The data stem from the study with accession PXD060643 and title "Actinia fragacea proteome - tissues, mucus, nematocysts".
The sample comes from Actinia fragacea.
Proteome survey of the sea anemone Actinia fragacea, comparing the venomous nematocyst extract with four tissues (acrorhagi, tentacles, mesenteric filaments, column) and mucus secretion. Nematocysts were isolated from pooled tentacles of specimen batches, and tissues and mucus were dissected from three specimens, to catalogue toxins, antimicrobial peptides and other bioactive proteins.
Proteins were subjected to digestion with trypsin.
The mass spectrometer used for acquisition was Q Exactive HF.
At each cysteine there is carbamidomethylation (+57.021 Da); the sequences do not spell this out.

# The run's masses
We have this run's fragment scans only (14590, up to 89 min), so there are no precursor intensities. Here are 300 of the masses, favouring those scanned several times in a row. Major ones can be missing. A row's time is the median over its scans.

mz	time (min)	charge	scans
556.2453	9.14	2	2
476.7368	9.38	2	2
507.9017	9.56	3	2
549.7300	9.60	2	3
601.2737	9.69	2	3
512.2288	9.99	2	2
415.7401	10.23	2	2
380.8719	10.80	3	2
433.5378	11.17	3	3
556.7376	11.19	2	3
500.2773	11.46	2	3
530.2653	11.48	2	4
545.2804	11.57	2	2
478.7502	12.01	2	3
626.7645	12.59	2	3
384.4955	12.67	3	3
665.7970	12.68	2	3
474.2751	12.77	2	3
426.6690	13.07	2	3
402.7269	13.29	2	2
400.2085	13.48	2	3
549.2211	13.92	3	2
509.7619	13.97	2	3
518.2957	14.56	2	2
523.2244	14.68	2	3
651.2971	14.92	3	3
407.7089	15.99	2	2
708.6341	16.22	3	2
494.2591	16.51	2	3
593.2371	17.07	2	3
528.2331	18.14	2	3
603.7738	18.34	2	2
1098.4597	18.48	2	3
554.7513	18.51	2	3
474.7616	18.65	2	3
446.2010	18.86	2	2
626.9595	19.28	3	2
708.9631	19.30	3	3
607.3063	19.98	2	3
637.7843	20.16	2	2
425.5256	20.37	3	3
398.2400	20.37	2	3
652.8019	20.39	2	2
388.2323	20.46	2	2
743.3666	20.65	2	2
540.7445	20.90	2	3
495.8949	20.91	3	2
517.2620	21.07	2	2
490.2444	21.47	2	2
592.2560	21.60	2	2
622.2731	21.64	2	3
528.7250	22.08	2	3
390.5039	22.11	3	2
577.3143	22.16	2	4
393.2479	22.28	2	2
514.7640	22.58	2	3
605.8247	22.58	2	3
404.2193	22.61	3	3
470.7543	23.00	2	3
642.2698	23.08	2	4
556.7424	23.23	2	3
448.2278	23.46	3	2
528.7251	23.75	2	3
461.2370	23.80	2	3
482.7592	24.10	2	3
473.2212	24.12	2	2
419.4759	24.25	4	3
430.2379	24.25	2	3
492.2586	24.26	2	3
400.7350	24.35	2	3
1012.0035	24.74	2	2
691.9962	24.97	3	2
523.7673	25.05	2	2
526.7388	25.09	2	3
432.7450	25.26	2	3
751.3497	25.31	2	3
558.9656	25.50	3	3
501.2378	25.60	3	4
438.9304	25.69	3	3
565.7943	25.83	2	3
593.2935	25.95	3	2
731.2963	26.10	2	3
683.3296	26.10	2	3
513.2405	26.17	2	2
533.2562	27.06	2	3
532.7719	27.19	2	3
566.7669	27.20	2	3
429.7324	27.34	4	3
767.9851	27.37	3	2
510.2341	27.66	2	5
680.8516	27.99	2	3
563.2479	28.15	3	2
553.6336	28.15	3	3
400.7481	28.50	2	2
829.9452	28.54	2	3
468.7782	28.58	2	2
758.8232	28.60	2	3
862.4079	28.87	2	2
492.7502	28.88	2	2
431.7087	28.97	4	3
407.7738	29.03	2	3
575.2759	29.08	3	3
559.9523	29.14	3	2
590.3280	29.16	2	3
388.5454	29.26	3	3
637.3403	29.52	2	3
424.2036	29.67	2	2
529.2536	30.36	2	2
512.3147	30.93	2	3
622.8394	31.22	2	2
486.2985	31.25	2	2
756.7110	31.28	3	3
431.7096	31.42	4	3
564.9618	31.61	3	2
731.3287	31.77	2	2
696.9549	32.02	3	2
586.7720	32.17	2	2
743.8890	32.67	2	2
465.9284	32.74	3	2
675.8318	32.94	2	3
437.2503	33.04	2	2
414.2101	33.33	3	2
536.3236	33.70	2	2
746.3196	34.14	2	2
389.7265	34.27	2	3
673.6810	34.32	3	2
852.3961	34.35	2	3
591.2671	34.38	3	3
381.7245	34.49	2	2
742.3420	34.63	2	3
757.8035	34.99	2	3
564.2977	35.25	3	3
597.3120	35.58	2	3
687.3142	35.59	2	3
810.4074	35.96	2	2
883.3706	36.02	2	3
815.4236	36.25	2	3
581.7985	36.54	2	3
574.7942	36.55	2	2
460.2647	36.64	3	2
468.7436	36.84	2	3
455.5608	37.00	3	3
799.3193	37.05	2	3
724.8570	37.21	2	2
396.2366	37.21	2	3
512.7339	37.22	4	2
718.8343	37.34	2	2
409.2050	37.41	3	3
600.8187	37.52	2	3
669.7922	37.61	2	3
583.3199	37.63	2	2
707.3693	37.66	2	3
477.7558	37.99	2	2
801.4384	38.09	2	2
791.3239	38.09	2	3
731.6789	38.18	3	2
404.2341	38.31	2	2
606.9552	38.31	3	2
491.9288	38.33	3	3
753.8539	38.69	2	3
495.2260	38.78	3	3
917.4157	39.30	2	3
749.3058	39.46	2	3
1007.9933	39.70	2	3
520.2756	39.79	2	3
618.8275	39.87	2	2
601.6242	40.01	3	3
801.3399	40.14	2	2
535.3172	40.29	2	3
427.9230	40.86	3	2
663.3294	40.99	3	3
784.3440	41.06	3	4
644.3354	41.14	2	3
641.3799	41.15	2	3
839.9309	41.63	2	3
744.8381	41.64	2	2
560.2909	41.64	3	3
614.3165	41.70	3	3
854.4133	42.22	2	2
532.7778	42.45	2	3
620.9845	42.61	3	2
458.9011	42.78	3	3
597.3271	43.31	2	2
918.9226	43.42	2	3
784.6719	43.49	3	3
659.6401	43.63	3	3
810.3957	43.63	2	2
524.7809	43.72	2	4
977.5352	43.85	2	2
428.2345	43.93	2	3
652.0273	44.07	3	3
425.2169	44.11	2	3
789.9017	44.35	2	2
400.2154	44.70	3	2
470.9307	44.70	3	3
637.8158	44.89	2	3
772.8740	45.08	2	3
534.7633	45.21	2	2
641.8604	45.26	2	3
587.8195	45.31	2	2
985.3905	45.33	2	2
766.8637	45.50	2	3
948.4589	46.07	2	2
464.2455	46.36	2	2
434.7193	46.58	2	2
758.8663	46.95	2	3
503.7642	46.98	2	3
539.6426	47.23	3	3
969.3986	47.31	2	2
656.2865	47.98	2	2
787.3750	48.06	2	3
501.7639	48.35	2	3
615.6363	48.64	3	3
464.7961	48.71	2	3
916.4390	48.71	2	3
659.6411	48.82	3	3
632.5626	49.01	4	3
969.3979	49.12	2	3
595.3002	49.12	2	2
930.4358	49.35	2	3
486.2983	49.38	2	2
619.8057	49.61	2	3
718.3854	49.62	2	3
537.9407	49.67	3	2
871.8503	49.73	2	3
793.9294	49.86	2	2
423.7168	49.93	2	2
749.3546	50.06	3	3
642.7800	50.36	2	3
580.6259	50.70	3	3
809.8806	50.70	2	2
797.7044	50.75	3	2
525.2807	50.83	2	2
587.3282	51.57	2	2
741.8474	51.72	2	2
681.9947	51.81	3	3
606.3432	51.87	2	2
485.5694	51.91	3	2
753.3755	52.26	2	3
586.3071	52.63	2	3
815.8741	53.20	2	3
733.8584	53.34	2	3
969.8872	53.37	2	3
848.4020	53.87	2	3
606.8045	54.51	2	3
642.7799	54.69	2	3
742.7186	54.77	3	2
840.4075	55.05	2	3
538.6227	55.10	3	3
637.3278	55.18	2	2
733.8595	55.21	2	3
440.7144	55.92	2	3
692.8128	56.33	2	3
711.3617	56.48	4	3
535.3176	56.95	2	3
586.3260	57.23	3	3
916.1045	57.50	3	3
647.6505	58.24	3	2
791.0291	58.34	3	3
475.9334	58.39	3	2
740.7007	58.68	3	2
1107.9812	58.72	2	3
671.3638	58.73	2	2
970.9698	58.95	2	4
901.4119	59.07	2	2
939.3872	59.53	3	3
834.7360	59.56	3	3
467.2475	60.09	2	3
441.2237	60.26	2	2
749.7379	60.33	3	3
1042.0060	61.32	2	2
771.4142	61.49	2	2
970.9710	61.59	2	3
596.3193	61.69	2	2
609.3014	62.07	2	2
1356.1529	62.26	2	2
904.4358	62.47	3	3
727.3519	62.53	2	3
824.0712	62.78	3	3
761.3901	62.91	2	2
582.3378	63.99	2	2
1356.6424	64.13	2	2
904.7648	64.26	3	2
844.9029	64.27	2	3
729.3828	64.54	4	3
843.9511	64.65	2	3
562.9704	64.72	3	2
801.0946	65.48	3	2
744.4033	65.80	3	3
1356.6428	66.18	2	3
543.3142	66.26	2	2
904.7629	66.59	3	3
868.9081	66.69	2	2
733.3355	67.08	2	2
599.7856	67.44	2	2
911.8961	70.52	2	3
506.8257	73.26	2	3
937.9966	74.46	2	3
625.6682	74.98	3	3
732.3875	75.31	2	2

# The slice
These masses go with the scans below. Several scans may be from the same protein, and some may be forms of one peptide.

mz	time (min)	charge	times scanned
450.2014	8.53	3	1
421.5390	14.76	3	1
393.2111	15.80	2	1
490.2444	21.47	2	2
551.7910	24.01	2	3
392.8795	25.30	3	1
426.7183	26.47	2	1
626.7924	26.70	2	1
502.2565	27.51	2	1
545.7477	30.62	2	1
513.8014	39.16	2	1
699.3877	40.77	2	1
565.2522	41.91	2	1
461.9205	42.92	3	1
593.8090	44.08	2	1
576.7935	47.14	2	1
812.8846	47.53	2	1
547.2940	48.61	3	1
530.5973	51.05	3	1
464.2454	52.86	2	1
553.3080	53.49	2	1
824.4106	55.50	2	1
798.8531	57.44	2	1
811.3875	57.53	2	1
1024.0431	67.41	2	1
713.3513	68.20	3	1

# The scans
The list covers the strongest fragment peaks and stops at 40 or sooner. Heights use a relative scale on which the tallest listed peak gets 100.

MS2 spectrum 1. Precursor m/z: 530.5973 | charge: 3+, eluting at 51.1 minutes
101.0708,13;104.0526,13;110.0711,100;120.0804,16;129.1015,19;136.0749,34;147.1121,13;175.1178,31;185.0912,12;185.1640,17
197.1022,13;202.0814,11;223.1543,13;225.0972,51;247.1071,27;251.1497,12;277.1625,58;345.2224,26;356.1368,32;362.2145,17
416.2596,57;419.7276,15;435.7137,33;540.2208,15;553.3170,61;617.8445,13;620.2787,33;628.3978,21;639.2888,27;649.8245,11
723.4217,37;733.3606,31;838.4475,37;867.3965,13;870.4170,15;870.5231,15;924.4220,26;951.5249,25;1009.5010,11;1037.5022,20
Putative peptide: QYSDLLHICGIDR
Est. probability: 90%
Protein: Dynamin-related protein DNM1-like (LOC116298052, A0A6P8I472, Actinia tenebrosa)
Fragment annotation: 101.0708 = a1+, 110.0711 = immonium H, 136.0749 = immonium Y, 175.1178 = y1+, 435.7137 = y7++, 620.2787 = y5+, 649.8245 = y11++, 733.3606 = y6+, 870.4170 = y7+

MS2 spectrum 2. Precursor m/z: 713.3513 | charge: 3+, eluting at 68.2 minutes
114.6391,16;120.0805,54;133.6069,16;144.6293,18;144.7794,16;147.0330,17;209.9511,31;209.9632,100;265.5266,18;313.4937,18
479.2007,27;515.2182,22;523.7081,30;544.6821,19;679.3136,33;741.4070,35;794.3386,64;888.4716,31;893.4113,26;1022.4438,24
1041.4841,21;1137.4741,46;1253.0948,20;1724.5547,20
Putative peptide: DSKPSIIFIDEVDSLCGSR
Est. probability: 90%
Protein: vesicle-fusing ATPase (LOC116298552, A0A6P8I6G7, Actinia tenebrosa)
Fragment annotation: 120.0805 = immonium F, 479.2007 = y4+, 679.3136 = y6+, 741.4070 = b7+, 794.3386 = y7+, 888.4716 = b8+, 893.4113 = y8+, 1022.4438 = y9+, 1137.4741 = y10+

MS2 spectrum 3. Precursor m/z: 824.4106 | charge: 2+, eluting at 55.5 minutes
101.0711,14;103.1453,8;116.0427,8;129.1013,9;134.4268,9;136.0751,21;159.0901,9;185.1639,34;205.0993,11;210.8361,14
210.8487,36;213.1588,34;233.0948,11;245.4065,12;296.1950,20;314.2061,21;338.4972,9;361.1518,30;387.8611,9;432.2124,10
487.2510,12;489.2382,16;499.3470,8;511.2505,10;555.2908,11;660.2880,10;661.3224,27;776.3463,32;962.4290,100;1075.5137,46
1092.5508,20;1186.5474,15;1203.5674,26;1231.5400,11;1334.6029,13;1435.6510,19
Putative peptide: LVTMQIWDTAGQER
Est. probability: 99%
Protein: Ras-related protein Rab-7a (LOC116301417, A0A6P8IIF8, Actinia tenebrosa)
Fragment annotation: 101.0711 = immonium Q, 159.0901 = immonium W, 185.1639 = a2+, 205.0993 = int. TM-CO, 213.1588 = b2+, 233.0948 = int. TM, 296.1950 = b3-H2O+, 314.2061 = b3+, 361.1518 = int. TMQ, 432.2124 = y3+, 489.2382 = y4+, 555.2908 = b5-H2O+, 661.3224 = y6+, 776.3463 = y7+, 962.4290 = y8+, 1075.5137 = y9+, 1186.5474 = y10-NH3+, 1203.5674 = y10+, 1334.6029 = y11+, 1435.6510 = y12+

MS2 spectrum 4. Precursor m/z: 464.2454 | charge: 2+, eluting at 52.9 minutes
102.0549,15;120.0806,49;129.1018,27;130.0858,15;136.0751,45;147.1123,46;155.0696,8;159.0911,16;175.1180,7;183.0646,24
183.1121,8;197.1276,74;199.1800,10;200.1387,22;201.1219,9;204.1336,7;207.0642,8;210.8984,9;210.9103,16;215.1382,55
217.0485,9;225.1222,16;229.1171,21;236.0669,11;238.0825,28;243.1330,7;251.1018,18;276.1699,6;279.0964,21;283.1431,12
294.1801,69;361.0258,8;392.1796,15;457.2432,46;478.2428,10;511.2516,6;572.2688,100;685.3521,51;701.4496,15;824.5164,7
Putative peptide: ELIDYFK
Est. probability: 98%
Protein: E1 ubiquitin-activating enzyme (LOC116294644, A0A6P8HP33, Actinia tenebrosa)
Fragment annotation: 102.0549 = a1+, 120.0806 = immonium F, 129.1018 = y1-H2O+, 130.0858 = y1-NH3+, 136.0751 = immonium Y, 147.1123 = y1+, 201.1219 = int. ID-CO, 215.1382 = a2+, 225.1222 = b2-H2O+, 229.1171 = int. ID, 243.1330 = b2+, 251.1018 = int. DY-CO, 276.1699 = y2-H2O+, 279.0964 = int. DY, 294.1801 = y2+, 392.1796 = int. IDY, 457.2432 = y3+, 572.2688 = y4+, 685.3521 = y5+

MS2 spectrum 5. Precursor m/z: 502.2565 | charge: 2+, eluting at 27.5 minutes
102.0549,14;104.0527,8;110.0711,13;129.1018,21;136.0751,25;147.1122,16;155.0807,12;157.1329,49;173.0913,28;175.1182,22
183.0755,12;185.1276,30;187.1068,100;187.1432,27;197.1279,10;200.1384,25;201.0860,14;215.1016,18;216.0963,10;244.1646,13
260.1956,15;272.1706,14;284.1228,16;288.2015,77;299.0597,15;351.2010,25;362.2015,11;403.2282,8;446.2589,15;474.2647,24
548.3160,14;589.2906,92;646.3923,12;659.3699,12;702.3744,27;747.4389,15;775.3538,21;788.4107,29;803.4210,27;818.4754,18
Putative peptide: EATIDADLR
Est. probability: 99%
Protein: Aminopeptidase (LOC116307796, A0A6P8J852, Actinia tenebrosa)
Fragment annotation: 102.0549 = a1+, 173.0913 = a2+, 175.1182 = y1+, 183.0755 = b2-H2O+, 201.0860 = b2+, 284.1228 = b3-H2O+, 288.2015 = y2+, 403.2282 = y3+, 474.2647 = y4+, 589.2906 = y5+, 702.3744 = y6+, 803.4210 = y7+

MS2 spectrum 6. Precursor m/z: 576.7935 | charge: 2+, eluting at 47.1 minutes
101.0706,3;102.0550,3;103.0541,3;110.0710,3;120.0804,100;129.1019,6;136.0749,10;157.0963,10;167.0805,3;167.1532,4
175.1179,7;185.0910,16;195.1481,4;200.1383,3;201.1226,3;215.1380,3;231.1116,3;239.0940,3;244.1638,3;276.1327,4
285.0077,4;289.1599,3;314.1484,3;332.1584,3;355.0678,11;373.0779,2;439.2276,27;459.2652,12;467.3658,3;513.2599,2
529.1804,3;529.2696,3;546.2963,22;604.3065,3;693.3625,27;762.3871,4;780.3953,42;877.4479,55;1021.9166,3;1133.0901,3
Putative peptide: AGFPSFSGINR
Est. probability: 99%
Protein: Biliverdin reductase A-like (LOC116290024, A0A6P8HCP8, Actinia tenebrosa)
Fragment annotation: 101.0706 = a2+, 120.0804 = immonium F, 157.0963 = int. PS-CO, 167.0805 = int. PS-H2O, 175.1179 = y1+, 185.0910 = int. PS, 276.1327 = b3+, 289.1599 = y2+, 314.1484 = int. FPS-H2O, 332.1584 = int. FPS, 439.2276 = y8++, 459.2652 = y4+, 529.2696 = y5-NH3+, 546.2963 = y5+, 693.3625 = y6+, 762.3871 = y7-H2O+, 780.3953 = y7+, 877.4479 = y8+

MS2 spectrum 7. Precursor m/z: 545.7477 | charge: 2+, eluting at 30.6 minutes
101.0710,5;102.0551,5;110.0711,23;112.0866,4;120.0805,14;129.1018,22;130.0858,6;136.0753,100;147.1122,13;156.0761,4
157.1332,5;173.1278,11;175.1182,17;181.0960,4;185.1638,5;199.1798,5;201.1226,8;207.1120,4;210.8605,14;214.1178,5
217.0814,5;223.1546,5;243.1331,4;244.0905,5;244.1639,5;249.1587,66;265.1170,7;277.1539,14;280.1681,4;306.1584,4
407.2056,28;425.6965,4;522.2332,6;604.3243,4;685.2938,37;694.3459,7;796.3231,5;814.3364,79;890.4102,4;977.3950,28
Putative peptide: LYEYDTMR
Est. probability: 99%
Protein: Serine hydroxymethyltransferase (LOC116295461, A0A6P8HUZ8, Actinia tenebrosa)
Fragment annotation: 102.0551 = immonium E, 112.0866 = immonium R-NH3, 136.0753 = immonium Y, 175.1182 = y1+, 217.0814 = int. DT, 249.1587 = a2+, 277.1539 = b2+, 306.1584 = y2+, 407.2056 = y3+, 522.2332 = y4+, 685.2938 = y5+, 796.3231 = y6-H2O+, 814.3364 = y6+, 977.3950 = y7+

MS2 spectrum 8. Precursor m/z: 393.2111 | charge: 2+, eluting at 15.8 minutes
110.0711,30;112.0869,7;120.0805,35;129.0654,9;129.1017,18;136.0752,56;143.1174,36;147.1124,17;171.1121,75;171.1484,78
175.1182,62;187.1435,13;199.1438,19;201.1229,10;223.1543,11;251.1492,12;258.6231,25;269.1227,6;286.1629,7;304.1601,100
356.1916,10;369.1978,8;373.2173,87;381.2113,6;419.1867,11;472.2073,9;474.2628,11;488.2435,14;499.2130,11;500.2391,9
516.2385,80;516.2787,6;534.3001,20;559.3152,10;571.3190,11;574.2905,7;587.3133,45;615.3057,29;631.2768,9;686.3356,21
Putative peptide: VAVPDER
Est. probability: 99%
Protein: Obg-like ATPase 1 (LOC116297917, A0A6P8I3M8, Actinia tenebrosa)
Fragment annotation: 112.0869 = immonium R-NH3, 143.1174 = a2+, 171.1121 = b2+, 175.1182 = y1+, 258.6231 = y4++, 304.1601 = y2+, 419.1867 = y3+, 499.2130 = y4-NH3+, 516.2385 = y4+, 615.3057 = y5+

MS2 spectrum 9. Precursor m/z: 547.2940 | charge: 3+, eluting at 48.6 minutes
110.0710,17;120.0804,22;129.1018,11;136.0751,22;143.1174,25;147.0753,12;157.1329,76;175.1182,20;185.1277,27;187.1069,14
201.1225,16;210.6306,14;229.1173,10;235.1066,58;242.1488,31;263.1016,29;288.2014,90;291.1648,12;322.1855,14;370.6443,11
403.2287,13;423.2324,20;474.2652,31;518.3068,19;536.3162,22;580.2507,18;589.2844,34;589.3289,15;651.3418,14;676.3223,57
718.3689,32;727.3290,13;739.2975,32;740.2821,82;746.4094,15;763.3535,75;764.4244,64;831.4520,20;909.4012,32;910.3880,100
Putative peptide: none found

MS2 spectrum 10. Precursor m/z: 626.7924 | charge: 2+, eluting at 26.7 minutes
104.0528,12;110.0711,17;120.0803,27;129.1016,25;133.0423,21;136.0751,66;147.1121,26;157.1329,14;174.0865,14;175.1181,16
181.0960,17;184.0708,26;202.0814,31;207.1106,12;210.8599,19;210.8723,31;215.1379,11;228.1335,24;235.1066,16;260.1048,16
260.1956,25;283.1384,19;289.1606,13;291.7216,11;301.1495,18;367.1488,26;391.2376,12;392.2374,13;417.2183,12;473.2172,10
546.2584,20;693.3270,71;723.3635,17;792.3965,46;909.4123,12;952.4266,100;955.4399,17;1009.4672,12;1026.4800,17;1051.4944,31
Putative peptide: NSVCVFEQNR
Est. probability: 99%
Protein: Amine oxidase (LOC116308554, A0A6P8JAX2, Actinia tenebrosa)
Fragment annotation: 120.0803 = immonium F, 133.0423 = immonium C(cam), 174.0865 = a2+, 175.1181 = y1+, 184.0708 = b2-H2O+, 202.0814 = b2+, 260.1048 = int. VC, 283.1384 = b3-H2O+, 289.1606 = y2+, 301.1495 = b3+, 417.2183 = y3+, 546.2584 = y4+, 693.3270 = y5+, 792.3965 = y6+, 952.4266 = y7+, 1051.4944 = y8+

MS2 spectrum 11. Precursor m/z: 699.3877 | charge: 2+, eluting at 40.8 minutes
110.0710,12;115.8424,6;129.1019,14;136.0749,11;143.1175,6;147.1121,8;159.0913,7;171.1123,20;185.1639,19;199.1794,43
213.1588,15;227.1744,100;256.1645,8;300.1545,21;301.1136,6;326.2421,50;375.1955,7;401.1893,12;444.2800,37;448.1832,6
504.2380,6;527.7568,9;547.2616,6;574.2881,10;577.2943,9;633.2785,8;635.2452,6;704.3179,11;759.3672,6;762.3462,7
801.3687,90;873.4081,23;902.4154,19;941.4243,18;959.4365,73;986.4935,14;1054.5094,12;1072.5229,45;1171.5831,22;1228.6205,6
Putative peptide: LLVLGTPAEEGGGGK
Est. probability: 99%
Protein: Peptidase M20 domain-containing protein 2 (LOC116304721, A0A6P8IWG2, Actinia tenebrosa)
Fragment annotation: 129.1019 = y1-H2O+, 143.1175 = int. LG-CO, 147.1121 = y1+, 171.1123 = int. LG, 185.1639 = int. LV-CO, 199.1794 = a2+, 213.1588 = int. LV, 227.1744 = b2+, 301.1136 = int. EGGG, 326.2421 = b3+, 375.1955 = y5+, 401.1893 = y9++, 504.2380 = y6+, 527.7568 = y12-H2O++, 577.2943 = y13-H2O++, 633.2785 = y7+, 704.3179 = y8+, 801.3687 = y9+, 902.4154 = y10+, 941.4243 = y11-H2O+, 959.4365 = y11+, 1054.5094 = y12-H2O+, 1072.5229 = y12+, 1171.5831 = y13+

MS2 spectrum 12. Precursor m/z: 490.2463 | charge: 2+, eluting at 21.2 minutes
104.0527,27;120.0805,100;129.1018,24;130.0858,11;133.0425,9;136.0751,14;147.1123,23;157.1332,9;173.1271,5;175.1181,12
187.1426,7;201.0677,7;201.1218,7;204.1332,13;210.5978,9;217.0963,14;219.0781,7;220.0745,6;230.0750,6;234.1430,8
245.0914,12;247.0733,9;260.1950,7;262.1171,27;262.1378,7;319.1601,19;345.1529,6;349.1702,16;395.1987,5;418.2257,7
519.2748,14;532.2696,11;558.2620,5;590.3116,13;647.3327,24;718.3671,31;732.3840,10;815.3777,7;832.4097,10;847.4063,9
Putative peptide: FNAGAGLSDK
Est. probability: 99%
Protein: Obg-like ATPase 1 (LOC116297917, A0A6P8I3M8, Actinia tenebrosa)
Fragment annotation: 120.0805 = immonium F, 129.1018 = y1-H2O+, 130.0858 = y1-NH3+, 147.1123 = y1+, 173.1271 = int. LS-CO, 201.1218 = int. LS, 245.0914 = b2-NH3+, 262.1171 = b2+, 262.1378 = y2+, 349.1702 = y3+, 519.2748 = y5+, 590.3116 = y6+, 647.3327 = y7+, 718.3671 = y8+, 832.4097 = y9+

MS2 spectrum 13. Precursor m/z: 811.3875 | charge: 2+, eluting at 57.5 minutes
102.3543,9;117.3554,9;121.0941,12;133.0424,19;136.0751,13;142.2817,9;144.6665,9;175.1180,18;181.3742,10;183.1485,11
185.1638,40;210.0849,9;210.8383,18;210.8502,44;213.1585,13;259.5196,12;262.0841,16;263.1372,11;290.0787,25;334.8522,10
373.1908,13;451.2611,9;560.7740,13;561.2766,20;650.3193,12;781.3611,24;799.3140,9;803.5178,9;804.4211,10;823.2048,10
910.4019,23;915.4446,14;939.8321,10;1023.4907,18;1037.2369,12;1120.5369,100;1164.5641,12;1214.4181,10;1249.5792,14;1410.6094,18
Putative peptide: LVCEPIEMAQEFR
Est. probability: 99%
Protein: NADH dehydrogenase [ubiquinone] iron-sulfur protein 3, mitochondrial (LOC116300973, A0A6P8IGI9, Actinia tenebrosa)
Fragment annotation: 133.0424 = immonium C(cam), 175.1180 = y1+, 185.1638 = a2+, 213.1585 = b2+, 262.0841 = int. CE-CO, 290.0787 = int. CE, 373.1908 = b3+, 560.7740 = y9++, 561.2766 = y4-H2O+, 650.3193 = y5+, 781.3611 = y6+, 910.4019 = y7+, 1023.4907 = y8+, 1120.5369 = y9+, 1249.5792 = y10+

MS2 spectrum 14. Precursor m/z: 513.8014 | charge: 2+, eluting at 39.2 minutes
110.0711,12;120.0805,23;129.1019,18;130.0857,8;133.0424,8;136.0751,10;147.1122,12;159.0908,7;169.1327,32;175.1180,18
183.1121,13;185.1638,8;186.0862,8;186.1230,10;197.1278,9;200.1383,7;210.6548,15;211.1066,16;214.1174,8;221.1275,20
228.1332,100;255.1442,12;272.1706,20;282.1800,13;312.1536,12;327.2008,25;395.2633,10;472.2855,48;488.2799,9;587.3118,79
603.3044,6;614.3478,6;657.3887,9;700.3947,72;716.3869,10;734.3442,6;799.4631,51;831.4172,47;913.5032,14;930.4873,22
Putative peptide: LNVIDTVPR
Est. probability: 99%
Protein: Dynamin-related protein DNM1-like (LOC116298052, A0A6P8I472, Actinia tenebrosa)
Fragment annotation: 169.1327 = int. VP-CO, 175.1180 = y1+, 186.1230 = int. NV-CO, 197.1278 = int. VP, 200.1383 = a2+, 211.1066 = b2-NH3+, 214.1174 = int. NV, 228.1332 = b2+, 255.1442 = y2-NH3+, 272.1706 = y2+, 327.2008 = b3+, 472.2855 = y4+, 587.3118 = y5+, 700.3947 = y6+, 799.4631 = y7+, 913.5032 = y8+

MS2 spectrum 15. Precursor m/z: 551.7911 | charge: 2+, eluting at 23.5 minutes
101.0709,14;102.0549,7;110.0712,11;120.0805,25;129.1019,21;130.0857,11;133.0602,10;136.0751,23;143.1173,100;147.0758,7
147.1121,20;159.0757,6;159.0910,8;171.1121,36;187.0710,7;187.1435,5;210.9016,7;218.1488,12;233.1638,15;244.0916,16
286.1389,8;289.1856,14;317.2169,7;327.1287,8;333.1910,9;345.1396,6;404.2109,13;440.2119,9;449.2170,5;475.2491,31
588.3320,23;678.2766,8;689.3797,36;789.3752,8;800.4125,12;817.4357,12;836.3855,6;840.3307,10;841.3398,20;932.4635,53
Putative peptide: AVDQTIADAAK
Est. probability: 99%
Protein: Universal stress protein A-like protein (LOC116304095, A0A6P8ITR2, Actinia tenebrosa)
Fragment annotation: 101.0709 = immonium Q, 129.1019 = y1-H2O+, 130.0857 = y1-NH3+, 143.1173 = a2+, 147.1121 = y1+, 159.0757 = int. AD-CO, 171.1121 = b2+, 187.0710 = int. AD, 218.1488 = y2+, 244.0916 = int. DQ, 286.1389 = b3+, 289.1856 = y3+, 327.1287 = int. DQT-H2O, 345.1396 = int. DQT, 404.2109 = y4+, 475.2491 = y5+, 588.3320 = y6+, 689.3797 = y7+, 800.4125 = y8-NH3+, 817.4357 = y8+, 932.4635 = y9+

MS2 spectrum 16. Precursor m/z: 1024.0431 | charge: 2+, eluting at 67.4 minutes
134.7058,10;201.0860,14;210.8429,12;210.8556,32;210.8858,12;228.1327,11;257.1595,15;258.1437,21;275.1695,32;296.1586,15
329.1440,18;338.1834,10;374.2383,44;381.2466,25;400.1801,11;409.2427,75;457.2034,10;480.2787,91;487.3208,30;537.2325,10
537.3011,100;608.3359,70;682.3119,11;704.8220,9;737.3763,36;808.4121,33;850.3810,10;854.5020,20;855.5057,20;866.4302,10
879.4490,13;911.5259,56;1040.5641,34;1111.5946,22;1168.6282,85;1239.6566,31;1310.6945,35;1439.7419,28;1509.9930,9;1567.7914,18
Putative peptide: [-17.0265]-QALLAGAEAAGAEGGPNVIVQK
Est. probability: 99%
Protein: Rho GDP-dissociation inhibitor 3 (LOC116295375, A0A6P8HUR1, Actinia tenebrosa)
Fragment annotation: 201.0860 = int. AE, 228.1327 = int. VQ, 257.1595 = y2-H2O+, 258.1437 = y2-NH3+, 275.1695 = y2+, 296.1586 = b3+, 329.1440 = int. AGAE, 374.2383 = y3+, 381.2466 = a4+, 409.2427 = b4+, 480.2787 = b5+, 487.3208 = y4+, 537.3011 = b6+, 608.3359 = b7+, 737.3763 = b8+, 808.4121 = b9+, 854.5020 = y8+, 855.5057 = y8+ isotope, 879.4490 = b10+, 911.5259 = y9+, 1040.5641 = y10+, 1111.5946 = y11+, 1168.6282 = y12+, 1239.6566 = y13+, 1310.6945 = y14+, 1439.7419 = y15+, 1567.7914 = y17+

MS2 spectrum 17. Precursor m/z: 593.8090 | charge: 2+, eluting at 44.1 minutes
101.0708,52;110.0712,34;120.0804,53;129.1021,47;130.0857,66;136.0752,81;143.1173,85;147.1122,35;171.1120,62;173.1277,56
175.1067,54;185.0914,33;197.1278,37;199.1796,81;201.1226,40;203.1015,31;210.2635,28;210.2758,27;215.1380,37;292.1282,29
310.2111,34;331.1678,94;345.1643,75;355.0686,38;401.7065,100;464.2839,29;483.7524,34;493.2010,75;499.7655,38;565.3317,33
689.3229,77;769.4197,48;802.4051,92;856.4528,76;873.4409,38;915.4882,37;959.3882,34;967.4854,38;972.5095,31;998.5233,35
Putative peptide: TTQSGFTGFLK
Est. probability: 99%
Protein: Uricase (LOC116298613, A0A6P8I6M1, Actinia tenebrosa)
Fragment annotation: 101.0708 = immonium Q, 120.0804 = immonium F, 129.1021 = y1-H2O+, 130.0857 = y1-NH3+, 147.1122 = y1+, 175.1067 = a2+, 185.0914 = b2-H2O+, 203.1015 = b2+, 292.1282 = int. SGF, 464.2839 = y4+, 483.7524 = y9-H2O++, 565.3317 = y5+, 769.4197 = y7+, 856.4528 = y8+, 967.4854 = y9-NH3+

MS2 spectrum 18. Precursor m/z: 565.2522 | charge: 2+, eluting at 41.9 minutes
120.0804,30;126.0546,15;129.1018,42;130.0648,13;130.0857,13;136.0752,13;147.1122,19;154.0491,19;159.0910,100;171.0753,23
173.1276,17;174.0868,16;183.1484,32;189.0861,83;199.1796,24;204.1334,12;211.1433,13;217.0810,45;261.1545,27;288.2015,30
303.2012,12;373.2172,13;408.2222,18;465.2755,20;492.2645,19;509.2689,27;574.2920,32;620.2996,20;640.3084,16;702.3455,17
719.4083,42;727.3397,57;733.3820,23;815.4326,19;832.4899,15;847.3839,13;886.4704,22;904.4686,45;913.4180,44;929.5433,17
Putative peptide: SEWSMTFNK
Est. probability: 99%
Protein: F-actin-capping protein subunit alpha (LOC116307558, A0A6P8JA57, Actinia tenebrosa)
Fragment annotation: 120.0804 = immonium F, 129.1018 = y1-H2O+, 130.0857 = y1-NH3+, 147.1122 = y1+, 159.0910 = immonium W, 189.0861 = a2+, 217.0810 = b2+, 261.1545 = y2+, 408.2222 = y3+, 509.2689 = y4+, 640.3084 = y5+, 727.3397 = y6+, 913.4180 = y7+

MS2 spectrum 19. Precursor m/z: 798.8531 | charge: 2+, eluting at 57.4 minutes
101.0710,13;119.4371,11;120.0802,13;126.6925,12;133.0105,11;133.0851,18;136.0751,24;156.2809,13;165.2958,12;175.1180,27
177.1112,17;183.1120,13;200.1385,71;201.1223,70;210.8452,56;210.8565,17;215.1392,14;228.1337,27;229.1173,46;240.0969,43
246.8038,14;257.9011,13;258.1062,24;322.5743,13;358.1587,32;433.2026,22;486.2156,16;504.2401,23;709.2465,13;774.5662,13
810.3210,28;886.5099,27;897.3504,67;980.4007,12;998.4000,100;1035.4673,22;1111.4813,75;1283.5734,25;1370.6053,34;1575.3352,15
Putative peptide: DIEQLTSDFDEER
Est. probability: 99%
Protein: SH3 domain-containing kinase-binding protein 1-like (LOC116303942, A0A6P8IQS6, Actinia tenebrosa)
Fragment annotation: 101.0710 = immonium Q, 120.0802 = immonium F, 175.1180 = y1+, 201.1223 = a2+, 215.1392 = int. LT, 229.1173 = b2+, 240.0969 = int. EQ-H2O, 258.1062 = int. EQ, 358.1587 = b3+, 433.2026 = y3+, 486.2156 = b4+, 810.3210 = y6+, 897.3504 = y7+, 980.4007 = y8-H2O+, 998.4000 = y8+, 1111.4813 = y9+

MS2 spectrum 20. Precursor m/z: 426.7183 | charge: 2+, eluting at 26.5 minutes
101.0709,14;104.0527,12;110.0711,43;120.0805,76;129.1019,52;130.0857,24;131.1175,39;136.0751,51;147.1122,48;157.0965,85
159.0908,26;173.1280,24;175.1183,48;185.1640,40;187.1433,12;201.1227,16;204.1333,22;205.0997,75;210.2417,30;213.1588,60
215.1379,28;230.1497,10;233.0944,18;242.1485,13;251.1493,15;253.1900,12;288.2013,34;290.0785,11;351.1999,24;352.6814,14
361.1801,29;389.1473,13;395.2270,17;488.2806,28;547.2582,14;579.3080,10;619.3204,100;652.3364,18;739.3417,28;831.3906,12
Putative peptide: LCEVFGK
Est. probability: 85%
Lower-ranked matches: anything else 15%
Protein: Caspase-8 (LOC116297720, A0A6P8I241, Actinia tenebrosa)
Fragment annotation: 120.0805 = immonium F, 129.1019 = y1-H2O+, 130.0857 = y1-NH3+, 147.1122 = y1+, 204.1333 = y2+, 351.1999 = y3+, 579.3080 = y5+, 739.3417 = y6+

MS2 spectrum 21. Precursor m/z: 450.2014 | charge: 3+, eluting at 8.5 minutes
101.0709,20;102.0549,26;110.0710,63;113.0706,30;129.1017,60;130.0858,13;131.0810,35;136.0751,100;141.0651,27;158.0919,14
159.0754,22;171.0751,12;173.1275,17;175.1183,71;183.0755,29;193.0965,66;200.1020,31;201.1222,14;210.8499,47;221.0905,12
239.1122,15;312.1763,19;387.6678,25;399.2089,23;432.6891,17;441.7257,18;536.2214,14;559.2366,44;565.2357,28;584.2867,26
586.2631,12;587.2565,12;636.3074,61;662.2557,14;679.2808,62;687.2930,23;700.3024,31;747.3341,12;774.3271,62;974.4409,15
Putative peptide: GTESSLSQCSHR
Est. probability: 99%
Protein: Deleted in malignant brain tumors 1 protein-like (LOC116288476, A0A6P8H6L4, Actinia tenebrosa)
Fragment annotation: 101.0709 = immonium Q, 102.0549 = immonium E, 110.0710 = immonium H, 131.0810 = a2+, 141.0651 = b2-H2O+, 158.0919 = y1-NH3+, 159.0754 = b2+, 175.1183 = y1+, 312.1763 = y2+, 387.6678 = y6++, 399.2089 = y3+, 559.2366 = y4+, 687.2930 = y5+, 774.3271 = y6+, 974.4409 = y8+

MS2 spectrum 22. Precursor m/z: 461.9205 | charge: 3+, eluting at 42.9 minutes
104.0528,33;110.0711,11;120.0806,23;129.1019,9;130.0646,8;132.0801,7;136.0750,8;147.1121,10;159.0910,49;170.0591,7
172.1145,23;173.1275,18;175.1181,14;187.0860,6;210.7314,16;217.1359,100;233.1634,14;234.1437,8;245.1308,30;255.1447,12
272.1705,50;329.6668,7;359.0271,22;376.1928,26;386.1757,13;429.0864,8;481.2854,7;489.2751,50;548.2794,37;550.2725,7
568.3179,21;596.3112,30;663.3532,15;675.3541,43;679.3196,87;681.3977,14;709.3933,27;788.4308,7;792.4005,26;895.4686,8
Putative peptide: DNRPIIWINSR
Est. probability: 99%
Protein: Biliverdin reductase A-like (LOC116290024, A0A6P8HCP8, Actinia tenebrosa)
Fragment annotation: 159.0910 = immonium W, 175.1181 = y1+, 329.6668 = y5-NH3++, 376.1928 = y3+, 386.1757 = b3+, 481.2854 = int. NRPI, 489.2751 = y4+, 568.3179 = a5+, 596.3112 = b5+, 675.3541 = y5+, 681.3977 = a6+, 709.3933 = b6+, 788.4308 = y6+, 895.4686 = b7+

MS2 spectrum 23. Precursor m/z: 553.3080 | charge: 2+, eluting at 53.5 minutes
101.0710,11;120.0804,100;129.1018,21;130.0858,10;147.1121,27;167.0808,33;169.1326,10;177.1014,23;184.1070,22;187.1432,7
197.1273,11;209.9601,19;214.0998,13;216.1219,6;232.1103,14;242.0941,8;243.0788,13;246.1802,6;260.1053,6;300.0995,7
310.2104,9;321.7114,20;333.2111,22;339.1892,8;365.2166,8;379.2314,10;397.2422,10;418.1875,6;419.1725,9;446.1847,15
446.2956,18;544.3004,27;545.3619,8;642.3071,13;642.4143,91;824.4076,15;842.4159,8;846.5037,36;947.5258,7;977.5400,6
Putative peptide: QMGFPVLSVK
Est. probability: 99%
Protein: Aminopeptidase (LOC116307796, A0A6P8J852, Actinia tenebrosa)
Fragment annotation: 101.0710 = a1+, 120.0804 = immonium F, 129.1018 = y1-H2O+, 130.0858 = y1-NH3+, 147.1121 = y1+, 169.1326 = int. PV-CO, 197.1273 = int. PV, 232.1103 = a2+, 242.0941 = b2-H2O+, 243.0788 = b2-NH3+, 246.1802 = y2+, 260.1053 = b2+, 300.0995 = b3-NH3+, 310.2104 = int. PVL, 321.7114 = y6++, 333.2111 = y3+, 397.2422 = int. PVLS, 446.1847 = b4-H2O+, 446.2956 = y4+, 544.3004 = p-H2O++, 545.3619 = y5+, 642.3071 = b6-H2O+, 642.4143 = y6+, 842.4159 = b8-H2O+, 846.5037 = y8+, 977.5400 = y9+

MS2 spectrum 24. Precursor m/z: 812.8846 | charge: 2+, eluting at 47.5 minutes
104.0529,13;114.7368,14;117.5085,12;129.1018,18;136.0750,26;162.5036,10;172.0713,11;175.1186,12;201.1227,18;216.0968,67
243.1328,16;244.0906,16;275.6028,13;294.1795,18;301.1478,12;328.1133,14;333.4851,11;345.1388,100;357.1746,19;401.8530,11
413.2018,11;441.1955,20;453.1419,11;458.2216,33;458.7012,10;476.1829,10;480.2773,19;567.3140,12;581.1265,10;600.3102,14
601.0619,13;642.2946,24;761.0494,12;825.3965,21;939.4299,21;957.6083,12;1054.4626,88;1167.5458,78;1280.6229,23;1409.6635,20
Putative peptide: TNELIDNEESSVFK
Est. probability: 90%
Protein: Uncharacterized protein LOC116296024 (LOC116296024, A0A6P8I4L3, Actinia tenebrosa)
Fragment annotation: 129.1018 = y1-H2O+, 216.0968 = b2+, 243.1328 = int. EL, 244.0906 = int. NE, 294.1795 = y2+, 328.1133 = b3-NH3+, 345.1388 = b3+, 357.1746 = int. NEL, 413.2018 = y7++, 441.1955 = b4-NH3+, 458.2216 = b4+, 480.2773 = y4+, 567.3140 = y5+, 825.3965 = y7+, 939.4299 = y8+, 1054.4626 = y9+, 1167.5458 = y10+, 1280.6229 = y11+, 1409.6635 = y12+

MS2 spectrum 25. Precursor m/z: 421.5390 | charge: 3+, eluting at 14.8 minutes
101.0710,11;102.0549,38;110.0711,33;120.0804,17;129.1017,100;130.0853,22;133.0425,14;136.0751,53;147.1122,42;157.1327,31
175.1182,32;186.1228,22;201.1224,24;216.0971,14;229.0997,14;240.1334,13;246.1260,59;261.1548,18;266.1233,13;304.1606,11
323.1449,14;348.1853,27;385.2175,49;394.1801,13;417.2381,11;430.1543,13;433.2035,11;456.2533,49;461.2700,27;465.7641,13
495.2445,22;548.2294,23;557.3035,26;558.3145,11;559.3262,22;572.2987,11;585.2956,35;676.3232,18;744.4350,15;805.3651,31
Putative peptide: CIAIEKDEER
Est. probability: 99%
Protein: Adipose-secreted signaling protein (LOC116304549, A0A6P8IVK1, Actinia tenebrosa)
Fragment annotation: 102.0549 = immonium E, 133.0425 = a1+, 175.1182 = y1+, 246.1260 = a2+, 304.1606 = y2+, 394.1801 = y6-H2O++, 433.2035 = y3+, 495.2445 = y8++, 548.2294 = y4+, 676.3232 = y5+, 805.3651 = y6+

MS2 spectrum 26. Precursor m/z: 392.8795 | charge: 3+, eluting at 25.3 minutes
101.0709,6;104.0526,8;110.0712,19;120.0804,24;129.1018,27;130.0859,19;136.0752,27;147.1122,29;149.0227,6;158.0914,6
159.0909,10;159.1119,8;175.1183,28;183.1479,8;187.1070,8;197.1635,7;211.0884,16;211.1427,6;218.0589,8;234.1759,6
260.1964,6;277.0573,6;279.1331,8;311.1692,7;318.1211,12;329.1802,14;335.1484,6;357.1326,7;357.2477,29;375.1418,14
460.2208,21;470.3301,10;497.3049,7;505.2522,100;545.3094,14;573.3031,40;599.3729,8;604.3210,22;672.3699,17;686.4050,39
Putative peptide: KAEMIVIGCR
Est. probability: 99%
Protein: Uncharacterized protein LOC116307610 (LOC116307610, A0A6P8J2C6, Actinia tenebrosa)
Fragment annotation: 104.0526 = immonium M, 158.0914 = y1-NH3+, 175.1183 = y1+, 218.0589 = int. GC, 311.1692 = b3-H2O+, 318.1211 = y2-NH3+, 329.1802 = b3+, 335.1484 = y2+, 375.1418 = y3-NH3+, 460.2208 = b4+, 505.2522 = y4+, 545.3094 = a5+, 573.3031 = b5+, 604.3210 = y5+, 672.3699 = b6+

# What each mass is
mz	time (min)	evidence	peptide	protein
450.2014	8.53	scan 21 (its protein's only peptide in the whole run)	GTESSLSQCSHR	Deleted in malignant brain tumors 1 protein-like (A0A6P8H6L4) (rests on one peptide)
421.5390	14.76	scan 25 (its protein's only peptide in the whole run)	CIAIEKDEER	Adipose-secreted signaling protein (A0A6P8IVK1) (rests on one peptide)
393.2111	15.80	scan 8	VAVPDER	Obg-like ATPase 1 (A0A6P8I3M8)
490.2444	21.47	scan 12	FNAGAGLSDK	Obg-like ATPase 1 (A0A6P8I3M8)
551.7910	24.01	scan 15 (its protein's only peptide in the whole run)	AVDQTIADAAK	Universal stress protein A-like protein (A0A6P8ITR2) (rests on one peptide)
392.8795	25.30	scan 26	KAEMIVIGCR	Uncharacterized protein LOC116307610 (A0A6P8J2C6)
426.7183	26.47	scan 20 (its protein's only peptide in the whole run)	LCEVFGK	Caspase-8 (A0A6P8I241) (rests on one peptide)
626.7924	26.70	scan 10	NSVCVFEQNR	Amine oxidase (A0A6P8JAX2)
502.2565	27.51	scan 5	EATIDADLR	Aminopeptidase (A0A6P8J852)
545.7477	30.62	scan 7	LYEYDTMR	Serine hydroxymethyltransferase (A0A6P8HUZ8)
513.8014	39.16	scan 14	LNVIDTVPR	Dynamin-related protein DNM1-like (A0A6P8I472)
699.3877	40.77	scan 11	LLVLGTPAEEGGGGK	Peptidase M20 domain-containing protein 2 (A0A6P8IWG2)
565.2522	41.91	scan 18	SEWSMTFNK	F-actin-capping protein subunit alpha (A0A6P8JA57)
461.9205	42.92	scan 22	DNRPIIWINSR	Biliverdin reductase A-like (A0A6P8HCP8)
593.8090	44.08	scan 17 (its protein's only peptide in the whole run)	TTQSGFTGFLK	Uricase (A0A6P8I6M1) (rests on one peptide)
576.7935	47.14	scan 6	AGFPSFSGINR	Biliverdin reductase A-like (A0A6P8HCP8)
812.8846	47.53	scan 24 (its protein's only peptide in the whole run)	TNELIDNEESSVFK	Uncharacterized protein LOC116296024 (A0A6P8I4L3) (rests on one peptide)
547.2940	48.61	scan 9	unlabelled	-
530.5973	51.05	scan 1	QYSDLLHICGIDR	Dynamin-related protein DNM1-like (A0A6P8I472)
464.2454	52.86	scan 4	ELIDYFK	E1 ubiquitin-activating enzyme (A0A6P8HP33)
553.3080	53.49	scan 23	QMGFPVLSVK	Aminopeptidase (A0A6P8J852)
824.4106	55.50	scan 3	LVTMQIWDTAGQER	Ras-related protein Rab-7a (A0A6P8IIF8)
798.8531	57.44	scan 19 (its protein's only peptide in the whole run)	DIEQLTSDFDEER	SH3 domain-containing kinase-binding protein 1-like (A0A6P8IQS6) (rests on one peptide)
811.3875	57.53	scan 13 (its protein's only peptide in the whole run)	LVCEPIEMAQEFR	NADH dehydrogenase [ubiquinone] iron-sulfur protein 3, mitochondrial (A0A6P8IGI9) (rests on one peptide)
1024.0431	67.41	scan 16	[-17.0265]-QALLAGAEAAGAEGGPNVIVQK	Rho GDP-dissociation inhibitor 3 (A0A6P8HUR1)
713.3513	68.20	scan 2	DSKPSIIFIDEVDSLCGSR	vesicle-fusing ATPase (A0A6P8I6G7)

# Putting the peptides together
- Scans 1 and 14: 2 peptides of Dynamin-related protein DNM1-like (LOC116298052, A0A6P8I472, Actinia tenebrosa). These scans cover residues 293-305 and 627-635 of its 708 residues.
- Scans 5 and 23: 2 peptides of Aminopeptidase (LOC116307796, A0A6P8J852, Actinia tenebrosa). These scans cover residues 498-507 and 733-741 of its 910 residues.
- Scans 6 and 22: 2 peptides of Biliverdin reductase A-like (LOC116290024, A0A6P8HCP8, Actinia tenebrosa). These scans cover residues 164-174 and 209-219 of its 313 residues.
- Scans 8 and 12: 2 peptides of Obg-like ATPase 1 (LOC116297917, A0A6P8I3M8, Actinia tenebrosa). These scans cover residues 91-97 and 416-425 of its 429 residues.